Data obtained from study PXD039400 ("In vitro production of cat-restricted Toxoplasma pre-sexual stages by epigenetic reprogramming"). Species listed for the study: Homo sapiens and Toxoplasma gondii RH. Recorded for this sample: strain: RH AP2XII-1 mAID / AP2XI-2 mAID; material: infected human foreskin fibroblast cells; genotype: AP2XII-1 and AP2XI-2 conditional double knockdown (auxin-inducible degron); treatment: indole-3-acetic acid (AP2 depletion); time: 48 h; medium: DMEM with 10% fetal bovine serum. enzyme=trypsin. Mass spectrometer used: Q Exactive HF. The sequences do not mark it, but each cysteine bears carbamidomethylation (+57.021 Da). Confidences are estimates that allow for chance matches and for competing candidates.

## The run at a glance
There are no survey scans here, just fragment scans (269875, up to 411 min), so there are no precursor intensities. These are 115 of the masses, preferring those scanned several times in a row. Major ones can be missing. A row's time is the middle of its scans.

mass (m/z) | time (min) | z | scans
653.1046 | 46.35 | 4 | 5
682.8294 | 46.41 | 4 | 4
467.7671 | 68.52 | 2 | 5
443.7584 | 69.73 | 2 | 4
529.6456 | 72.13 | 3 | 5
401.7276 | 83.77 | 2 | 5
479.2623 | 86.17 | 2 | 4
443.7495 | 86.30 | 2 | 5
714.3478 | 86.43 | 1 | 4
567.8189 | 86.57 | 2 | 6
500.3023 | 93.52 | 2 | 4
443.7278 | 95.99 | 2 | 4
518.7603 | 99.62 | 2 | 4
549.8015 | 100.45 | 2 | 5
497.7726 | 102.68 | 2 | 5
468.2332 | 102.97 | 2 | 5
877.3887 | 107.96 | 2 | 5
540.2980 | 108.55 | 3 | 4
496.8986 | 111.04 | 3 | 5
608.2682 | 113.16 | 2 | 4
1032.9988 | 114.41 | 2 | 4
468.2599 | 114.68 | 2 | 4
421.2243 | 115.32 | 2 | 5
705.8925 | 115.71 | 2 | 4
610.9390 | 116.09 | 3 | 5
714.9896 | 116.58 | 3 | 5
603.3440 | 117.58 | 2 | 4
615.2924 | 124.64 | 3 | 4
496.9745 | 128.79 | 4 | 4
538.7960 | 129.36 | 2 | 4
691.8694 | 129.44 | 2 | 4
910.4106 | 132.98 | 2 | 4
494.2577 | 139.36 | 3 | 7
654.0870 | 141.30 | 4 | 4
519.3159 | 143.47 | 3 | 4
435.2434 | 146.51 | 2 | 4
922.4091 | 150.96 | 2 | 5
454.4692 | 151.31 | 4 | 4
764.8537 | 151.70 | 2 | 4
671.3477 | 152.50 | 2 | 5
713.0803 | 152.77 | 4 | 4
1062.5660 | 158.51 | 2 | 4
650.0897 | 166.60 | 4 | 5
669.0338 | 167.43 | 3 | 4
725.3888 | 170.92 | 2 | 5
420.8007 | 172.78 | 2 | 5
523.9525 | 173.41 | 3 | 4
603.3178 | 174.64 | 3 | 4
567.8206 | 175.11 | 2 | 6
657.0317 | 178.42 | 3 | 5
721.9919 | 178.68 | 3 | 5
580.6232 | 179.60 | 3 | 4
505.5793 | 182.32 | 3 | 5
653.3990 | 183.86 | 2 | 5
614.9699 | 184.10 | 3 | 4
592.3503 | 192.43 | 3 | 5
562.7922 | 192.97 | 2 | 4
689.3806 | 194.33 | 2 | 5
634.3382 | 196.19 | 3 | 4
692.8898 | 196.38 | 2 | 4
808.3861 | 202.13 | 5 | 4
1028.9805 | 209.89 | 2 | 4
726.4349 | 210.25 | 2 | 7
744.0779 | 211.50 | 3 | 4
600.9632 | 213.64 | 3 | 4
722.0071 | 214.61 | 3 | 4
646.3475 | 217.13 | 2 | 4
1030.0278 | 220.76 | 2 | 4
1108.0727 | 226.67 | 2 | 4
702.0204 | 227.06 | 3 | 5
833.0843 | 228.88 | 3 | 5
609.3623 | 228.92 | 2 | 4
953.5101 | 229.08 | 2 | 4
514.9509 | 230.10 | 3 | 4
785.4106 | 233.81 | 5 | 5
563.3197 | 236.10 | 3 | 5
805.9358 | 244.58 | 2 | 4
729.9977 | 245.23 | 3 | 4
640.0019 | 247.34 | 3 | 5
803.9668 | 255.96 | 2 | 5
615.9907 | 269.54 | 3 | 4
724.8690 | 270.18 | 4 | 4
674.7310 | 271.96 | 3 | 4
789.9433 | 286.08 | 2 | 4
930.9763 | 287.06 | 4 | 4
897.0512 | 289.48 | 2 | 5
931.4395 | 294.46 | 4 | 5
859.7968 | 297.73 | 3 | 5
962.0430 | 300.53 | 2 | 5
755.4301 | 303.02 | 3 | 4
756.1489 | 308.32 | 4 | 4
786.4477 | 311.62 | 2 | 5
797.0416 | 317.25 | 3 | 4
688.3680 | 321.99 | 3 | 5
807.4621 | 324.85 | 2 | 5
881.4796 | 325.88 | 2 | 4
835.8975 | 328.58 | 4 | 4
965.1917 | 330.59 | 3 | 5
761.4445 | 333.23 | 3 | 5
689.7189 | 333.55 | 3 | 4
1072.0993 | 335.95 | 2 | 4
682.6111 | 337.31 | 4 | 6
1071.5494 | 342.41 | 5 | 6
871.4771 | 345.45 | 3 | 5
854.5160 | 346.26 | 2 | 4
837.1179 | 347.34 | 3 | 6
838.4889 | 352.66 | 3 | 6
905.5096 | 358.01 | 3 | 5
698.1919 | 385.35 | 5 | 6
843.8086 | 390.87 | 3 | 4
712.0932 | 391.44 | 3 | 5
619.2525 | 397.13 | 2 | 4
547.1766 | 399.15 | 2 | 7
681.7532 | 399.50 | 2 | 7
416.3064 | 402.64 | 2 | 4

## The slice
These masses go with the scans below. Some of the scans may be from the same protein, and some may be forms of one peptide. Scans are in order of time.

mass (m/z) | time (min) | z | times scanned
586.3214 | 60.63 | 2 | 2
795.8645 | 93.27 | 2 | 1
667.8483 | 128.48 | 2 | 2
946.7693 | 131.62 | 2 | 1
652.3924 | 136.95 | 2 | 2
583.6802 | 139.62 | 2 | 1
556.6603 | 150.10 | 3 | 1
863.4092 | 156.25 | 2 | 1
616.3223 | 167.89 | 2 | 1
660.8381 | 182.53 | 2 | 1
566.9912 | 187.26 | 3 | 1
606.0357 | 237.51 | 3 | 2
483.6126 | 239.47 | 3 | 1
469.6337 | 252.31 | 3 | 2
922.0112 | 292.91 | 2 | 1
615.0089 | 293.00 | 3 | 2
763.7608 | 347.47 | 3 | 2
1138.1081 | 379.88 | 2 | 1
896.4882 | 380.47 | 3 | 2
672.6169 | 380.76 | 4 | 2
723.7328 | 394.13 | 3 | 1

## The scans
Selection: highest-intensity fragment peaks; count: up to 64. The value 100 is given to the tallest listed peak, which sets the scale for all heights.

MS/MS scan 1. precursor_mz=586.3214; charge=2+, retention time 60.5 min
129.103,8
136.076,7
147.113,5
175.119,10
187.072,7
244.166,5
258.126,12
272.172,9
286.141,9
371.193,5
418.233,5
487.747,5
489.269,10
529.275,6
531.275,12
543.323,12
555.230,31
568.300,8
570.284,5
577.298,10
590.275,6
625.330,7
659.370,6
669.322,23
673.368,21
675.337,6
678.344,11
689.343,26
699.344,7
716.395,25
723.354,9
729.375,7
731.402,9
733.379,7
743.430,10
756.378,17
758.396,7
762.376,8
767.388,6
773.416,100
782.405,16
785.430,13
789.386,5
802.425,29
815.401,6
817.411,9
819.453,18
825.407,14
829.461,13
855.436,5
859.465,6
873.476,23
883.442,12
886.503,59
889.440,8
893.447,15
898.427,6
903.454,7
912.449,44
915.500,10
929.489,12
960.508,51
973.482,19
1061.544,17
Top candidate: EGVLGGAVAAEAK
Est. probability: 99%
Source protein: Non-specific serine/threonine protein kinase (TGRH88_082760, A0A7J6K7J5, Toxoplasma gondii)
Peak identities: 129.103 y1-H2O+ | 147.113 y1+ | 187.072 b2+ | 286.141 b3+ | 371.193 int VAAE | 418.233 y4+ | 489.269 y5+ | 659.370 y7+ | 716.395 y8+ | 773.416 y9+ | 886.503 y10+

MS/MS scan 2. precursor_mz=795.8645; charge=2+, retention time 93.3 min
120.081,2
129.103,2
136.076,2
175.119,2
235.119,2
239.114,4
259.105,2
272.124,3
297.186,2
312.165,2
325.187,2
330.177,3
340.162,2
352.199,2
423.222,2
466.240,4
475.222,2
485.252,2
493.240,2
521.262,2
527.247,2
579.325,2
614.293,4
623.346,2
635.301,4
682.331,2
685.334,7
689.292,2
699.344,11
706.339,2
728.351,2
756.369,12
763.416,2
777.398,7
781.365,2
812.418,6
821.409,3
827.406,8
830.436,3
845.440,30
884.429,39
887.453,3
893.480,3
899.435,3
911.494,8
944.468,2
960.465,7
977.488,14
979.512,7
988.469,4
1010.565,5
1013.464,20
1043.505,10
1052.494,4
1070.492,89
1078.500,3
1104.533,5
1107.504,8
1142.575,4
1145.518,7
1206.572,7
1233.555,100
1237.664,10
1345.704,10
Top candidate: GSGGVYGEGAAAEYFR
Est. probability: 99%
Source protein: Non-specific serine/threonine protein kinase (TGRH88_082760, A0A7J6K7J5, Toxoplasma gondii)
Peak identities: 120.081 F immonium | 136.076 Y immonium | 175.119 y1+ | 259.105 b4+ | 340.162 b5-H2O+ | 485.252 y3+ | 614.293 y4+ | 685.334 y5+ | 689.292 b8-H2O+ | 756.369 y6+ | 827.406 y7+ | 884.429 y8+ | 1013.464 y9+ | 1070.492 y10+ | 1233.555 y11+
Further peaks fit a co-eluting peptide: GVDIVM(ox)DPLGGSDTAK, charge 2, m/z 795.89; its peaks: 272.124 b3+ | 635.301 y7+ | 845.440 y9+ | 960.465 y10+ | 1107.504 y11+ | 1206.572 y12+

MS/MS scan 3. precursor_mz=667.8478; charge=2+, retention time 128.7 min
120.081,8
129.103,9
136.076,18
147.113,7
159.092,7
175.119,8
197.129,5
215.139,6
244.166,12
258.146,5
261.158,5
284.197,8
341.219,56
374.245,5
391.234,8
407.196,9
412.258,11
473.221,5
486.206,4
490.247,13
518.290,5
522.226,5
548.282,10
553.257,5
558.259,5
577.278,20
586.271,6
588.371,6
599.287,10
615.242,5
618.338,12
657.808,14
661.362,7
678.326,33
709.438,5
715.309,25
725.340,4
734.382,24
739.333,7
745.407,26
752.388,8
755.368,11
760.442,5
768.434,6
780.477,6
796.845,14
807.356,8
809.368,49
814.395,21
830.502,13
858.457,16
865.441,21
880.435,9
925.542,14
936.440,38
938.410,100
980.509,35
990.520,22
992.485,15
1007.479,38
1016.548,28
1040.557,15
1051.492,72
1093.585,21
Top candidate: AVLLEMTSPMSR
Est. probability: 99%
Source protein: Non-specific serine/threonine protein kinase (TGRH88_082760, A0A7J6K7J5, Toxoplasma gondii)
Peak identities: 175.119 y1+ | 284.197 b3+ | 473.221 y4-NH3+ | 490.247 y4+ | 577.278 y5+ | 678.326 y6+ | 809.368 y7+ | 938.410 y8+ | 1051.492 y9+

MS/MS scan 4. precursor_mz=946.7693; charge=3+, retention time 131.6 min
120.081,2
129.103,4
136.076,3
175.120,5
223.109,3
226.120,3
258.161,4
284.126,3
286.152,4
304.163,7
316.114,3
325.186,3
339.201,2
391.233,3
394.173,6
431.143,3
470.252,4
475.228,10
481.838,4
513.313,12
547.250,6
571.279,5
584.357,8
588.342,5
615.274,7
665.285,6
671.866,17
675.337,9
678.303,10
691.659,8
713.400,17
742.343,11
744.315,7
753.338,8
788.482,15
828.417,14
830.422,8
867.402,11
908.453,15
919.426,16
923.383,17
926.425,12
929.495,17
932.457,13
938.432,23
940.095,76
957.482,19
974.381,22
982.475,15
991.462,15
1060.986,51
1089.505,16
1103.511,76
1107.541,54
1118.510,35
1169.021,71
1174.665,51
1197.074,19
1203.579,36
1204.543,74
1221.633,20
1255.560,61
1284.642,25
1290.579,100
Top candidate: QQATATDEVPRDEEEAFLQMQDER as its M+2 isotope
Est. probability: 90%
Source protein: Non-specific serine/threonine protein kinase (TGRH88_082760, A0A7J6K7J5, Toxoplasma gondii)
Peak identities: 120.081 F immonium | 175.120 y1+ | 286.152 y2-H2O+ | 304.163 y2+ | 547.250 y4+ | 919.426 y7+ | 926.425 b9-H2O+ | 940.095 prec-H2O+++ | 1060.986 y17++ | 1118.510 y18++ | 1169.021 y19++ | 1204.543 y20++ | 1290.579 y22++

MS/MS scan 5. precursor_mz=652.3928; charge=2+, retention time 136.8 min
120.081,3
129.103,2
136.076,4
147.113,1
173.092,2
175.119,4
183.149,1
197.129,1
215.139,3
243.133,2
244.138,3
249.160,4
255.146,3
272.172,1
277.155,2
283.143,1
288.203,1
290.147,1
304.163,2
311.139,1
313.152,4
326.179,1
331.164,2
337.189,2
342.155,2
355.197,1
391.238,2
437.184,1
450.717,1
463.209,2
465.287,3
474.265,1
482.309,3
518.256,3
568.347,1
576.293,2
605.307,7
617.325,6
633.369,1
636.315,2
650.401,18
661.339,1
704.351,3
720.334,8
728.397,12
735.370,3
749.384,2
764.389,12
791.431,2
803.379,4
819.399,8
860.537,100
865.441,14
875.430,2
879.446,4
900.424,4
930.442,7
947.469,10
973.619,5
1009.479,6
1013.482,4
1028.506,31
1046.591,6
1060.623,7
Top candidate: TAASLPLPAPPIR
Est. probability: 99%
Source protein: Non-specific serine/threonine protein kinase (TGRH88_082760, A0A7J6K7J5, Toxoplasma gondii)
Peak identities: 173.092 b2+ | 175.119 y1+ | 288.203 y2+ | 313.152 b4-H2O+ | 331.164 b4+ | 465.287 y4-NH3+ | 482.309 y4+ | 633.369 y6-NH3+ | 650.401 y6+ | 860.537 y8+ | 973.619 y9+

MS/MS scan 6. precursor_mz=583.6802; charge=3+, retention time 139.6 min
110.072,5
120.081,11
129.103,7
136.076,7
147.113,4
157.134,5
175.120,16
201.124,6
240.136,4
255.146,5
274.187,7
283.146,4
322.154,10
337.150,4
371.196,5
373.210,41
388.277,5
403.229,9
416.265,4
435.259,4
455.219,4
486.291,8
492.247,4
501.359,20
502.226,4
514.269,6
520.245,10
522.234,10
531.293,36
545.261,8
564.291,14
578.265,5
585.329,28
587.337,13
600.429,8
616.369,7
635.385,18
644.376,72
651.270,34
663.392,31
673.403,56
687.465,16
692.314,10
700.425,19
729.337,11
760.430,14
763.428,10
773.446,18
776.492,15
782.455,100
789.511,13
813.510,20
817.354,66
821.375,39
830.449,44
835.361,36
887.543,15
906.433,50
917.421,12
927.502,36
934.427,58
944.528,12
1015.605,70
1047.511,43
Top candidate: ALPRPQPTTLGSLAGLR as its M+1 isotope
Est. probability: 90%
Source protein: Non-specific serine/threonine protein kinase (TGRH88_082760, A0A7J6K7J5, Toxoplasma gondii)
Peak identities: 157.134 a2+ | 175.120 y1+ | 373.210 int TTLG | 416.265 y4+ | 435.259 y9-H2O++ | 616.369 y6+ | 663.392 b6+ | 673.403 y7+ | 773.446 y15-H2O++ | 782.455 y15++ | 887.543 y9+ | 944.528 b9-H2O+

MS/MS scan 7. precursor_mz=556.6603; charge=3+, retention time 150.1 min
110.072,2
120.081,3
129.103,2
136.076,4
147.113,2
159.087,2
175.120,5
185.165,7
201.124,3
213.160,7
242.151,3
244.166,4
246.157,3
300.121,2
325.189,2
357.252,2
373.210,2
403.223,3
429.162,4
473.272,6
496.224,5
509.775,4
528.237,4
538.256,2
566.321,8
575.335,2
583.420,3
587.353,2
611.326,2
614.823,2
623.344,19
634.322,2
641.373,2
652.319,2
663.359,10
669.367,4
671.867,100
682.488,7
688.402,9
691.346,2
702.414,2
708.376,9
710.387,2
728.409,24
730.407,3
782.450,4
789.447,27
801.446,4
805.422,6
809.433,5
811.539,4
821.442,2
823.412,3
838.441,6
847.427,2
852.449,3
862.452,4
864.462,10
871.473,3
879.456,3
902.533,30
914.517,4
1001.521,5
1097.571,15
Top candidate: LVIPNLYQVRPEAR
Est. probability: 99%
Source protein: Non-specific serine/threonine protein kinase (TGRH88_082760, A0A7J6K7J5, Toxoplasma gondii)
Peak identities: 136.076 Y immonium | 175.120 y1+ | 185.165 a2+ | 213.160 b2+ | 246.157 y2+ | 325.189 int IPN | 509.775 y8++ | 566.321 y9++ | 611.326 y5-NH3+ | 614.823 y10-NH3++ | 623.344 y10++ | 663.359 y11-NH3++ | 671.867 y11++ | 728.409 y12++ | 1001.521 y8-NH3+

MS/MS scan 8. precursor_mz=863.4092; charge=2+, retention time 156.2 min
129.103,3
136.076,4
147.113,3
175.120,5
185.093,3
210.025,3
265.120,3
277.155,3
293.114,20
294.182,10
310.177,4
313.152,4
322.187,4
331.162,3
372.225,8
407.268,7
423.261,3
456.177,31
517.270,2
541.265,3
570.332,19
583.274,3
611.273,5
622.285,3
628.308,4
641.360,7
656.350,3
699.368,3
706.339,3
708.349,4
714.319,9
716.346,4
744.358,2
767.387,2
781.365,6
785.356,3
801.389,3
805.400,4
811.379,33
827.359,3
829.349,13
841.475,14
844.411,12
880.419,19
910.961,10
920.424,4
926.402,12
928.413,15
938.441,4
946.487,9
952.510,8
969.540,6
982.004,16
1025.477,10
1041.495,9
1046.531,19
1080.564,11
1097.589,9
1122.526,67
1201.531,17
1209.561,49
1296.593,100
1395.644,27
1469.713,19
Top candidate: TTQVSSPVDYFYYR
Est. probability: 99%
Source protein: Non-specific serine/threonine protein kinase (TGRH88_082760, A0A7J6K7J5, Toxoplasma gondii)
Peak identities: 136.076 Y immonium | 175.120 y1+ | 185.093 b2-H2O+ | 313.152 b3-H2O+ | 331.162 b3+ | 622.285 int PVDYF | 785.356 int PVDYFY | 811.379 y5+ | 926.402 y6+ | 1025.477 y7+ | 1122.526 y8+ | 1209.561 y9+ | 1296.593 y10+

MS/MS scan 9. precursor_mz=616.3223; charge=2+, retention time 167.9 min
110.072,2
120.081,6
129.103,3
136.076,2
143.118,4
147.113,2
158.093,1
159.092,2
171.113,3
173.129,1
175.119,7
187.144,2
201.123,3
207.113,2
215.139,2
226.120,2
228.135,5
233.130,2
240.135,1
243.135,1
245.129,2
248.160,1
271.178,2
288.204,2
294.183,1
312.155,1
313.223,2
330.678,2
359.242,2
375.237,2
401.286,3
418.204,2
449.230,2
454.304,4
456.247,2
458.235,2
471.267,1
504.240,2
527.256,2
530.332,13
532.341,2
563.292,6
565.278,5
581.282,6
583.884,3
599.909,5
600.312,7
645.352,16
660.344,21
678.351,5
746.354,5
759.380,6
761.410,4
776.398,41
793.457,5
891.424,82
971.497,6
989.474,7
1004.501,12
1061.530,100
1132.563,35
Top candidate: VAGLDMDEILR
Est. probability: 99%
Source protein: Non-specific serine/threonine protein kinase (TGRH88_082760, A0A7J6K7J5, Toxoplasma gondii)
Peak identities: 143.118 a2+ | 158.093 y1-NH3+ | 171.113 b2+ | 175.119 y1+ | 215.139 int EI-CO | 228.135 b3+ | 243.135 int EI | 271.178 y2-NH3+ | 288.204 y2+ | 401.286 y3+ | 456.247 b5+ | 530.332 y4+ | 645.352 y5+ | 759.380 y6-NH3+ | 776.398 y6+ | 891.424 y7+ | 1004.501 y8+ | 1061.530 y9+ | 1132.563 y10+

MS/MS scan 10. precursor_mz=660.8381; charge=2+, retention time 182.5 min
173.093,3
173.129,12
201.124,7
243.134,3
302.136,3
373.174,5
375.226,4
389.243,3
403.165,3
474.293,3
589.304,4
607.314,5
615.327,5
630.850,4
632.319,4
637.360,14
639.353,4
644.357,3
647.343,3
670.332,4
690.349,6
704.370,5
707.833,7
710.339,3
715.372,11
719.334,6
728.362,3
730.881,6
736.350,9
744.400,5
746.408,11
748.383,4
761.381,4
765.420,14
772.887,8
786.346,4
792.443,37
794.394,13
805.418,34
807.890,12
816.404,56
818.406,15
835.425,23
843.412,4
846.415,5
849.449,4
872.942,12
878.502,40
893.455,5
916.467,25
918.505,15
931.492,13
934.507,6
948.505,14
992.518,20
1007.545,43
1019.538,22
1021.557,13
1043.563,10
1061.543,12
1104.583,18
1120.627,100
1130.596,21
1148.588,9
Top candidate: SEWITWETLR
Est. probability: 90%
Source protein: Non-specific serine/threonine protein kinase (TGRH88_082760, A0A7J6K7J5, Toxoplasma gondii)
Peak identities: 403.165 b3+ | 704.370 y5+ | 805.418 y6+ | 918.505 y7+ | 1104.583 y8+
Further peaks fit a co-eluting peptide: TVLELQYVLDK, charge 2, m/z 660.88; its peaks: 201.124 b2+ | 375.226 y3+ | 474.293 y4+ | 878.502 y7+ | 1007.545 y8+ | 1120.627 y9+

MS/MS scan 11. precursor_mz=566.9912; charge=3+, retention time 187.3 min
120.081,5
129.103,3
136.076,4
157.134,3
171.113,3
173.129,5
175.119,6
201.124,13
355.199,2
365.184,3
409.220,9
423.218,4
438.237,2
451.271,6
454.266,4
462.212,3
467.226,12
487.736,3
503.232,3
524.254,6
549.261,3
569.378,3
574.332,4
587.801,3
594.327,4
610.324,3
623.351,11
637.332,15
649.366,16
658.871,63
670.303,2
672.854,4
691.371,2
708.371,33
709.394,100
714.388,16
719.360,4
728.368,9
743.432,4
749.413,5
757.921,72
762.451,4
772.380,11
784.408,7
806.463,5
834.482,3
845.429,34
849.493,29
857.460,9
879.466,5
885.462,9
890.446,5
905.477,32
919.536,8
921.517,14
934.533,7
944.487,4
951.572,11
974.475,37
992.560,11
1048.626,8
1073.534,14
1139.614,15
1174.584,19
Top candidate: ALPTAALRPLLDYER
Est. probability: 99%
Source protein: Non-specific serine/threonine protein kinase (TGRH88_082760, A0A7J6K7J5, Toxoplasma gondii)
Peak identities: 136.076 Y immonium | 157.134 a2+ | 175.119 y1+ | 454.266 b5+ | 467.226 y3+ | 623.351 y10++ | 658.871 y11++ | 709.394 y12++ | 749.413 y13-NH3++ | 757.921 y13++ | 905.477 y7+
Further peaks fit a co-eluting peptide: DLQGLTVEHAIDSFR, charge 3, m/z 567.63; its peaks: 409.220 y3+ | 637.332 y5+ | 708.371 y6+ | 845.429 y7+ | 974.475 y8+ | 1073.534 y9+ | 1174.584 y10+

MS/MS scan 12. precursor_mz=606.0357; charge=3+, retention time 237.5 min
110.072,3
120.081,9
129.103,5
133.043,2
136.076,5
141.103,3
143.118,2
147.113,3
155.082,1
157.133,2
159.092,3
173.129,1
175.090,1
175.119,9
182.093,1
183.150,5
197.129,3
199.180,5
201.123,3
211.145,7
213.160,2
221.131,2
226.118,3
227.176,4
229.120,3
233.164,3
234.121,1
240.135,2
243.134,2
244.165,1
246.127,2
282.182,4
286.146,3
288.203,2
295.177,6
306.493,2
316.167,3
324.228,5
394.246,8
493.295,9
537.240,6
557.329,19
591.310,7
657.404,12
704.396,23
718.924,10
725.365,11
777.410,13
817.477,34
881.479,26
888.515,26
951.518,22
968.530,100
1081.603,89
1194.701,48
Top candidate: QALVPLLLSTNQHLLR
Est. probability: 90%
Source protein: Non-specific serine/threonine protein kinase (TGRH88_082760, A0A7J6K7J5, Toxoplasma gondii)
Peak identities: 110.072 H immonium | 173.129 int LS-CO | 175.119 y1+ | 182.093 b2-H2O+ | 183.150 int PL-CO | 197.129 int VP | 201.123 int LS | 211.145 int PL | 213.160 int LV | 288.203 y2+ | 295.177 b3-H2O+ | 394.246 b4-H2O+ | 951.518 y8-NH3+ | 968.530 y8+ | 1081.603 y9+ | 1194.701 y10+
Further peaks fit a co-eluting peptide: LLPALFPALEK, charge 2, m/z 606.38; its peaks: 147.113 y1+ | 227.176 b2+ | 324.228 b3+ | 557.329 y5+ | 704.396 y6+ | 817.477 y7+ | 888.515 y8+

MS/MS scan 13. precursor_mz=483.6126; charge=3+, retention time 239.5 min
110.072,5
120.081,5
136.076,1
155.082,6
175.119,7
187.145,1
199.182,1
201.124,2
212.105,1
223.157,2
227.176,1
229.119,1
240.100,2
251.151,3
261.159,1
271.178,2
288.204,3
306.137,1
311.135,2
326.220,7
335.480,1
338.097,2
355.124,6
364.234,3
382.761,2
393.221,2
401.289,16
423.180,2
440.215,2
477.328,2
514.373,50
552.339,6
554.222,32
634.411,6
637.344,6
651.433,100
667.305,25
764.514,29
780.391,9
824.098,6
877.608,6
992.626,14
Top candidate: QAEQDLIHLLLR
Est. probability: 99%
Source protein: Non-specific serine/threonine protein kinase (TGRH88_082760, A0A7J6K7J5, Toxoplasma gondii)
Peak identities: 110.072 H immonium | 175.119 y1+ | 199.182 int LI-CO | 201.124 int DL-CO | 223.157 int IH-CO | 227.176 int LI | 229.119 int DL | 251.151 int IH | 271.178 y2-NH3+ | 288.204 y2+ | 311.135 b3-H2O+ | 326.220 y5++ | 364.234 int LIH | 382.761 y6++ | 401.289 y3+ | 514.373 y4+ | 552.339 y9-NH3++ | 554.222 b5-H2O+ | 634.411 y5-NH3+ | 651.433 y5+ | 667.305 b6-H2O+ | 764.514 y6+ | 780.391 b7-H2O+ | 877.608 y7+ | 992.626 y8+

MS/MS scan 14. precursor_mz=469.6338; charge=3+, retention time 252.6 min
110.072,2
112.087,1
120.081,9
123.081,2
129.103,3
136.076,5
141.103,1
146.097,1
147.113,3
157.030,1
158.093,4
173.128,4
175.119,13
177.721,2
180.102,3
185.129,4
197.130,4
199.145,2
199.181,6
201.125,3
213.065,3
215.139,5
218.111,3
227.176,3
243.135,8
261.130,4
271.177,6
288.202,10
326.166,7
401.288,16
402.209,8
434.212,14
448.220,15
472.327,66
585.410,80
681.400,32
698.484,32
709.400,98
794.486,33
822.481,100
Top candidate: SGTRPPLLLALLR
Est. probability: 99%
Source protein: Non-specific serine/threonine protein kinase (TGRH88_082760, A0A7J6K7J5, Toxoplasma gondii)
Peak identities: 112.087 R-NH3 immonium | 158.093 y1-NH3+ | 175.119 y1+ | 185.129 int LA | 199.181 int LL-CO | 218.111 a3+ | 227.176 int LL | 271.177 y2-NH3+ | 288.202 y2+ | 401.288 y3+ | 402.209 b4+ | 472.327 y4+ | 585.410 y5+ | 681.400 a7+ | 698.484 y6+ | 709.400 b7+ | 794.486 a8+ | 822.481 b8+

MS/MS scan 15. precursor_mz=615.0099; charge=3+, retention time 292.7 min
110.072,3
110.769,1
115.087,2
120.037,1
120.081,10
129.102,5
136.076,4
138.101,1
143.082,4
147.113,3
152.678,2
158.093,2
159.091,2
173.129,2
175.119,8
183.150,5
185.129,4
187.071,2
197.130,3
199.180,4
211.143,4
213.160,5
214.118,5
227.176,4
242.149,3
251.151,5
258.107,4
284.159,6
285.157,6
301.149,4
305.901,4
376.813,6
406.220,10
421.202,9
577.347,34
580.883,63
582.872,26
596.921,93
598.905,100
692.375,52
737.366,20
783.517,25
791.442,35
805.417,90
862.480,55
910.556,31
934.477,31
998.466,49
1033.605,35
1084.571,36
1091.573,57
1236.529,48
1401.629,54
Top candidate: AAAAAPSVLTQAVDAALFR
Est. probability: 99%
Source protein: Non-specific serine/threonine protein kinase (TGRH88_082760, A0A7J6K7J5, Toxoplasma gondii)
Peak identities: 115.087 a2+ | 120.081 F immonium | 143.082 b2+ | 158.093 y1-NH3+ | 175.119 y1+ | 214.118 b3+ | 258.107 int DAA | 284.159 int PSV | 285.157 b4+ | 301.149 int TQA | 577.347 y5+ | 692.375 y6+ | 791.442 y7+ | 862.480 y8+ | 1091.573 y10+

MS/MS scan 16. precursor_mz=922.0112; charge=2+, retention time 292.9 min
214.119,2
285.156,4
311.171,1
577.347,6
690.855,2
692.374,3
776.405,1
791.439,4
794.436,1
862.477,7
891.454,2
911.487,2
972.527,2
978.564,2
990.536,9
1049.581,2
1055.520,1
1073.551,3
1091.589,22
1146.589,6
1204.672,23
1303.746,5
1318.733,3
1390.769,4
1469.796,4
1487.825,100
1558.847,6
Same neutral mass as scan 15, at another charge and at about the same time. Recurring here: that scan's b3+, b4+, y5+, y6+, y7+, y8+ and y10+.
Top candidate: AAAAAPSVLTQAVDAALFR
Est. probability: 99%
Source protein: Non-specific serine/threonine protein kinase (TGRH88_082760, A0A7J6K7J5, Toxoplasma gondii)
Peak identities: 214.119 b3+ | 285.156 b4+ | 311.171 int AAAP | 577.347 y5+ | 692.374 y6+ | 791.439 y7+ | 862.477 y8+ | 972.527 y9-H2O+ | 990.536 y9+ | 1091.589 y10+ | 1204.672 y11+ | 1303.746 y12+ | 1390.769 y13+ | 1469.796 y14-H2O+ | 1487.825 y14+ | 1558.847 y15+

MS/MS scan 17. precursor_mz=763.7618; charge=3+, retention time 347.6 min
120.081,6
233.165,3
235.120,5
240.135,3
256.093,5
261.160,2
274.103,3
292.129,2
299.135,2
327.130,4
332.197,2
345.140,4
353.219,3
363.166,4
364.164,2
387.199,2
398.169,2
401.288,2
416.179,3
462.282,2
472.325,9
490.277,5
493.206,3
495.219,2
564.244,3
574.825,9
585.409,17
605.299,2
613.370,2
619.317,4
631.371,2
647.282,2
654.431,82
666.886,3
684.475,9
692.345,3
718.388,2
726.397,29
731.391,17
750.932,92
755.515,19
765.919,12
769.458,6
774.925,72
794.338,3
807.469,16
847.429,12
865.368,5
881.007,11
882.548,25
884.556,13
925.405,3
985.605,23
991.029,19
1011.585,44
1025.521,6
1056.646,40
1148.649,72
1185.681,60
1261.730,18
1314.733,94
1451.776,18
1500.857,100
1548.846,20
Top candidate: ADSAALFIPAALHEIDPVGLLR
Est. probability: 99%
Source protein: Non-specific serine/threonine protein kinase (TGRH88_082760, A0A7J6K7J5, Toxoplasma gondii)
Peak identities: 120.081 F immonium | 233.165 int LF-CO | 240.135 int PAA | 256.093 b3-H2O+ | 261.160 int LF | 274.103 b3+ | 327.130 b4-H2O+ | 332.197 int ALF | 345.140 b4+ | 353.219 int IPAA | 398.169 b5-H2O+ | 401.288 y3+ | 416.179 b5+ | 490.277 int PAALH | 495.219 int HEID | 574.825 y10++ | 619.317 int PAALHE | 631.371 y11++ | 654.431 y6+ | 666.886 y12++ | 750.932 y14++ | 769.458 y7+ | 807.469 y15++ | 881.007 y16++ | 882.548 y8+ | 1011.585 y9+ | 1148.649 y10+ | 1261.730 y11+ | 1500.857 y14+
Further peaks fit a co-eluting peptide: ASFGLFDPHEEATEAVLALLR, charge 3, m/z 762.73; its peaks: 363.166 b4+ | 472.325 y4+ | 585.409 y5+ | 684.475 y6+ | 755.515 y7+ | 884.556 y8+ | 985.605 y9+ | 1056.646 y10+ | 1185.681 y11+ | 1314.733 y12+ | 1548.846 y14+

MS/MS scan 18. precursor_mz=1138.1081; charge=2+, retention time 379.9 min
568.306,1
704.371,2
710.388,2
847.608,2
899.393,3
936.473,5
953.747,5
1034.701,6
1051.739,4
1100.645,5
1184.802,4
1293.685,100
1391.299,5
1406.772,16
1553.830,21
Top candidate: SSVLYTAFLPFLPEFLSTSR
Est. probability: 90%
Source protein: Non-specific serine/threonine protein kinase (TGRH88_082760, A0A7J6K7J5, Toxoplasma gondii)
Peak identities: 704.371 b7-H2O+ | 710.388 y6+ | 936.473 y8+ | 1293.685 y11+ | 1406.772 y12+ | 1553.830 y13+

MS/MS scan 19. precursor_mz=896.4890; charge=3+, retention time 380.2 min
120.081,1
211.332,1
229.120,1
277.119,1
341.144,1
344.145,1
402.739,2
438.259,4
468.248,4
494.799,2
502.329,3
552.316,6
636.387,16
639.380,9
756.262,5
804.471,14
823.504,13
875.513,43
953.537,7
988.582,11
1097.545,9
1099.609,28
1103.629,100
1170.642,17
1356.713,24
Top candidate: RPPLTAPAALDVEDAAFEALHLLEK
Est. probability: 90%
Source protein: Non-specific serine/threonine protein kinase (TGRH88_082760, A0A7J6K7J5, Toxoplasma gondii)
Peak identities: 120.081 F immonium | 229.120 int LD | 277.119 int FE | 344.145 int DVE | 402.739 b8++ | 438.259 b9++ | 468.248 int PAALD | 494.799 b10++ | 502.329 y4+ | 552.316 b11++ | 636.387 b6+ | 639.380 y5+ | 804.471 b8+ | 823.504 y7+ | 875.513 b9+ | 988.582 b10+ | 1099.609 y9+ | 1103.629 b11+ | 1170.642 y10+ | 1356.713 y12+

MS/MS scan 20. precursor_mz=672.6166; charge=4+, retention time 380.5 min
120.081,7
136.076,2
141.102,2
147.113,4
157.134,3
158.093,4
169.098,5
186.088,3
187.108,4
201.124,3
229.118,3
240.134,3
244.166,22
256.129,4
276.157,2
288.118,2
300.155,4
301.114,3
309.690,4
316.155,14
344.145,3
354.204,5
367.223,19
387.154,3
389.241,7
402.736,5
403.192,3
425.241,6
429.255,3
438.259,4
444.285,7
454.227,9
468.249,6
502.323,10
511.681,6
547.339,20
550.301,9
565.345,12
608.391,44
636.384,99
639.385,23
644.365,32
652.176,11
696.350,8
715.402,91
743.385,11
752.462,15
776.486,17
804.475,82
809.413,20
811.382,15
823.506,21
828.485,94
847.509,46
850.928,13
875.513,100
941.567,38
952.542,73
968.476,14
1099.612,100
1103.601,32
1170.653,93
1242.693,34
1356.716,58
The same neutral mass as scan 19, in a different charge state and at about the same time. The peaks in common include that scan's b9+, b9++, y4+, y5+, y7+, y9+, y10+ and y12+.
Top candidate: RPPLTAPAALDVEDAAFEALHLLEK
Est. probability: 99%
Source protein: Non-specific serine/threonine protein kinase (TGRH88_082760, A0A7J6K7J5, Toxoplasma gondii)
Peak identities: 120.081 F immonium | 141.102 int AP-CO | 147.113 y1+ | 169.098 int AP | 201.124 int LD-CO | 229.118 int LD | 240.134 int APA | 276.157 y2+ | 300.155 int ALD | 309.690 b6-H2O++ | 344.145 int DVE | 367.223 b7++ | 387.154 int EDAA | 389.241 y3+ | 402.736 b8++ | 429.255 b9-H2O++ | 438.259 b9++ | 502.323 y4+ | 547.339 b5-H2O+ | 550.301 y9++ | 565.345 b5+ | 608.391 a6+ | 636.384 b6+ | 639.385 y5+ | 743.385 y13++ | 752.462 y6+ | 804.475 b8+ | 823.506 y7+ | 875.513 b9+ | 952.542 y8+ | 968.476 b19++ | 1099.612 y9+ | 1103.601 b11+ | 1170.653 y10+ | 1356.716 y12+

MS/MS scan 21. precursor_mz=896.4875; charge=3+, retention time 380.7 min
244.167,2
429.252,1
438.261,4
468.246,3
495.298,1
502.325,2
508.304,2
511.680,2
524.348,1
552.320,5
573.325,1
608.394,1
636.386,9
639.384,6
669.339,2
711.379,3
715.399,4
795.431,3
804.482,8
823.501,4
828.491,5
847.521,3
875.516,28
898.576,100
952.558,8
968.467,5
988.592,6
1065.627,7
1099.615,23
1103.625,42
Same neutral mass as scan 20, at another charge and at about the same time. Recurring here: scan 20's b9+, b9++, b11+, y4+, y5+, y7+, y8+ and y9+.
Top candidate: RPPLTAPAALDVEDAAFEALHLLEK
Est. probability: 90%
Source protein: Non-specific serine/threonine protein kinase (TGRH88_082760, A0A7J6K7J5, Toxoplasma gondii)
Peak identities: 429.252 b9-H2O++ | 438.261 b9++ | 468.246 int PAALD | 502.325 y4+ | 552.320 b11++ | 608.394 a6+ | 636.386 b6+ | 639.384 y5+ | 804.482 b8+ | 823.501 y7+ | 847.521 a9+ | 875.516 b9+ | 952.558 y8+ | 988.592 b10+ | 1099.615 y9+ | 1103.625 b11+

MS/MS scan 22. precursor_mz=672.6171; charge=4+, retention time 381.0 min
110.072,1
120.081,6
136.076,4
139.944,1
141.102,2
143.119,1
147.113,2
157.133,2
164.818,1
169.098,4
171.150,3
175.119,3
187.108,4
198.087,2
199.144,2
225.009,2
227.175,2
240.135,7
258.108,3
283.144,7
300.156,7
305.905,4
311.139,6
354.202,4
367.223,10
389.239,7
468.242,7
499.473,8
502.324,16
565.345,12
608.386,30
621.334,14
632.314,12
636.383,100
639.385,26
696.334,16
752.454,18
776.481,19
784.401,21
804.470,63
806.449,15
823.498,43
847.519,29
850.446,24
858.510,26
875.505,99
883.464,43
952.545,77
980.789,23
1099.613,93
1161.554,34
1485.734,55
The same neutral mass as scan 21, in a different charge state and at about the same time. Shared peaks include that scan's b6+, b8+, b9+, y4+, y5+, y7+, y8+ and y9+.
Top candidate: RPPLTAPAALDVEDAAFEALHLLEK
Est. probability: 99%
Source protein: Non-specific serine/threonine protein kinase (TGRH88_082760, A0A7J6K7J5, Toxoplasma gondii)
Peak identities: 110.072 H immonium | 120.081 F immonium | 141.102 int AP-CO | 147.113 y1+ | 169.098 int AP | 227.175 int LL | 240.135 int APA | 258.108 int DAA | 300.156 int ALD | 367.223 b7++ | 389.239 y3+ | 468.242 int PAALD | 502.324 y4+ | 565.345 b5+ | 608.386 a6+ | 636.383 b6+ | 639.385 y5+ | 752.454 y6+ | 776.481 a8+ | 784.401 y14-NH3++ | 804.470 b8+ | 823.498 y7+ | 847.519 a9+ | 875.505 b9+ | 952.545 y8+ | 1099.613 y9+ | 1485.734 y13+

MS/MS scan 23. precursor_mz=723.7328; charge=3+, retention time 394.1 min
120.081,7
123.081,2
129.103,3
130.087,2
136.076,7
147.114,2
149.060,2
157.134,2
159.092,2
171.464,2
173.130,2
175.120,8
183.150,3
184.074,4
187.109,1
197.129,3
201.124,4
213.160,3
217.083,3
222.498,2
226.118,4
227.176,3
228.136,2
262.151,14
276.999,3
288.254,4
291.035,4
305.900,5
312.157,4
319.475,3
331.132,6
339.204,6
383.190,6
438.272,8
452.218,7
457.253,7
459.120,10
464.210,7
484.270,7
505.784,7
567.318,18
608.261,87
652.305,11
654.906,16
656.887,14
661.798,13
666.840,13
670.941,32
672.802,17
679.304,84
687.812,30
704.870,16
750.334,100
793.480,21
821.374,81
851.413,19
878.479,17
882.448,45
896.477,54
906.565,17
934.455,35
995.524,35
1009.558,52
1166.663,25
Top candidate: ESLPQIVEIILLAAAGSSDSR
Est. probability: 99%
Source protein: Non-specific serine/threonine protein kinase (TGRH88_082760, A0A7J6K7J5, Toxoplasma gondii)
Peak identities: 173.130 int SL-CO | 175.120 y1+ | 201.124 int SL | 213.160 int IV | 217.083 b2+ | 226.118 int PQ | 227.176 int II | 262.151 y2+ | 312.157 b3-H2O+ | 339.204 int LPQ | 438.272 int PQIV | 464.210 y4+ | 567.318 int PQIVE | 608.261 y6+ | 679.304 y7+ | 750.334 y8+ | 821.374 y9+ | 878.479 b8-H2O+ | 896.477 b8+ | 934.455 y10+ | 1009.558 b9+

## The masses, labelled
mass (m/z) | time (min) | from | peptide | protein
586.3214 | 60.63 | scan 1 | EGVLGGAVAAEAK | Non-specific serine/threonine protein kinase (A0A7J6K7J5)
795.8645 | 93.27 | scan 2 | GSGGVYGEGAAAEYFR | Non-specific serine/threonine protein kinase (A0A7J6K7J5)
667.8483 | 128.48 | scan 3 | AVLLEMTSPMSR | Non-specific serine/threonine protein kinase (A0A7J6K7J5)
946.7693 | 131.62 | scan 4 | QQATATDEVPRDEEEAFLQMQDER as its M+2 isotope | Non-specific serine/threonine protein kinase (A0A7J6K7J5)
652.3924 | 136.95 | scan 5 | TAASLPLPAPPIR | Non-specific serine/threonine protein kinase (A0A7J6K7J5)
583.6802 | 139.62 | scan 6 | ALPRPQPTTLGSLAGLR as its M+1 isotope | Non-specific serine/threonine protein kinase (A0A7J6K7J5)
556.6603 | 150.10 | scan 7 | LVIPNLYQVRPEAR | Non-specific serine/threonine protein kinase (A0A7J6K7J5)
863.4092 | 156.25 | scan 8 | TTQVSSPVDYFYYR | Non-specific serine/threonine protein kinase (A0A7J6K7J5)
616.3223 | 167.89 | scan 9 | VAGLDMDEILR | Non-specific serine/threonine protein kinase (A0A7J6K7J5)
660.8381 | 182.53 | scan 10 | SEWITWETLR | Non-specific serine/threonine protein kinase (A0A7J6K7J5)
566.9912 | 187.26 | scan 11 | ALPTAALRPLLDYER | Non-specific serine/threonine protein kinase (A0A7J6K7J5)
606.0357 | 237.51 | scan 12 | QALVPLLLSTNQHLLR | Non-specific serine/threonine protein kinase (A0A7J6K7J5)
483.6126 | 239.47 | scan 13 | QAEQDLIHLLLR | Non-specific serine/threonine protein kinase (A0A7J6K7J5)
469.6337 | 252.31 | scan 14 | SGTRPPLLLALLR | Non-specific serine/threonine protein kinase (A0A7J6K7J5)
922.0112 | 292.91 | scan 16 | AAAAAPSVLTQAVDAALFR | Non-specific serine/threonine protein kinase (A0A7J6K7J5)
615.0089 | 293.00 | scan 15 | AAAAAPSVLTQAVDAALFR | Non-specific serine/threonine protein kinase (A0A7J6K7J5)
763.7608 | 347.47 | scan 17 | ADSAALFIPAALHEIDPVGLLR | Non-specific serine/threonine protein kinase (A0A7J6K7J5)
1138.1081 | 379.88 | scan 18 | SSVLYTAFLPFLPEFLSTSR | Non-specific serine/threonine protein kinase (A0A7J6K7J5)
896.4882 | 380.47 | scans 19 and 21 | RPPLTAPAALDVEDAAFEALHLLEK | Non-specific serine/threonine protein kinase (A0A7J6K7J5)
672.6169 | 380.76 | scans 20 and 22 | RPPLTAPAALDVEDAAFEALHLLEK | Non-specific serine/threonine protein kinase (A0A7J6K7J5)
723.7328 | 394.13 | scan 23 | ESLPQIVEIILLAAAGSSDSR | Non-specific serine/threonine protein kinase (A0A7J6K7J5)

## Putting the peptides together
- Scans 1, 2, 3, 4, 5, 6, 7, 8, 9, 10, 11, 12, 13, 14, 15, 16, 17, 18, 19, 20, 21, 22 and 23: 19 peptides of Non-specific serine/threonine protein kinase (TGRH88_082760, A0A7J6K7J5, Toxoplasma gondii). These scans cover residues 2081-2105, 2244-2263, 2350-2362, 2688-2698, 3011-3025, 3083-3094, 3195-3216, 3509-3518, 3572-3585, 3946-3958, 4123-4135, 4220-4236, 4240-4255, 4288-4299, 5126-5141, 5240-5263, 5319-5337, 5579-5599 and 5674-5687 of its 8429 residues.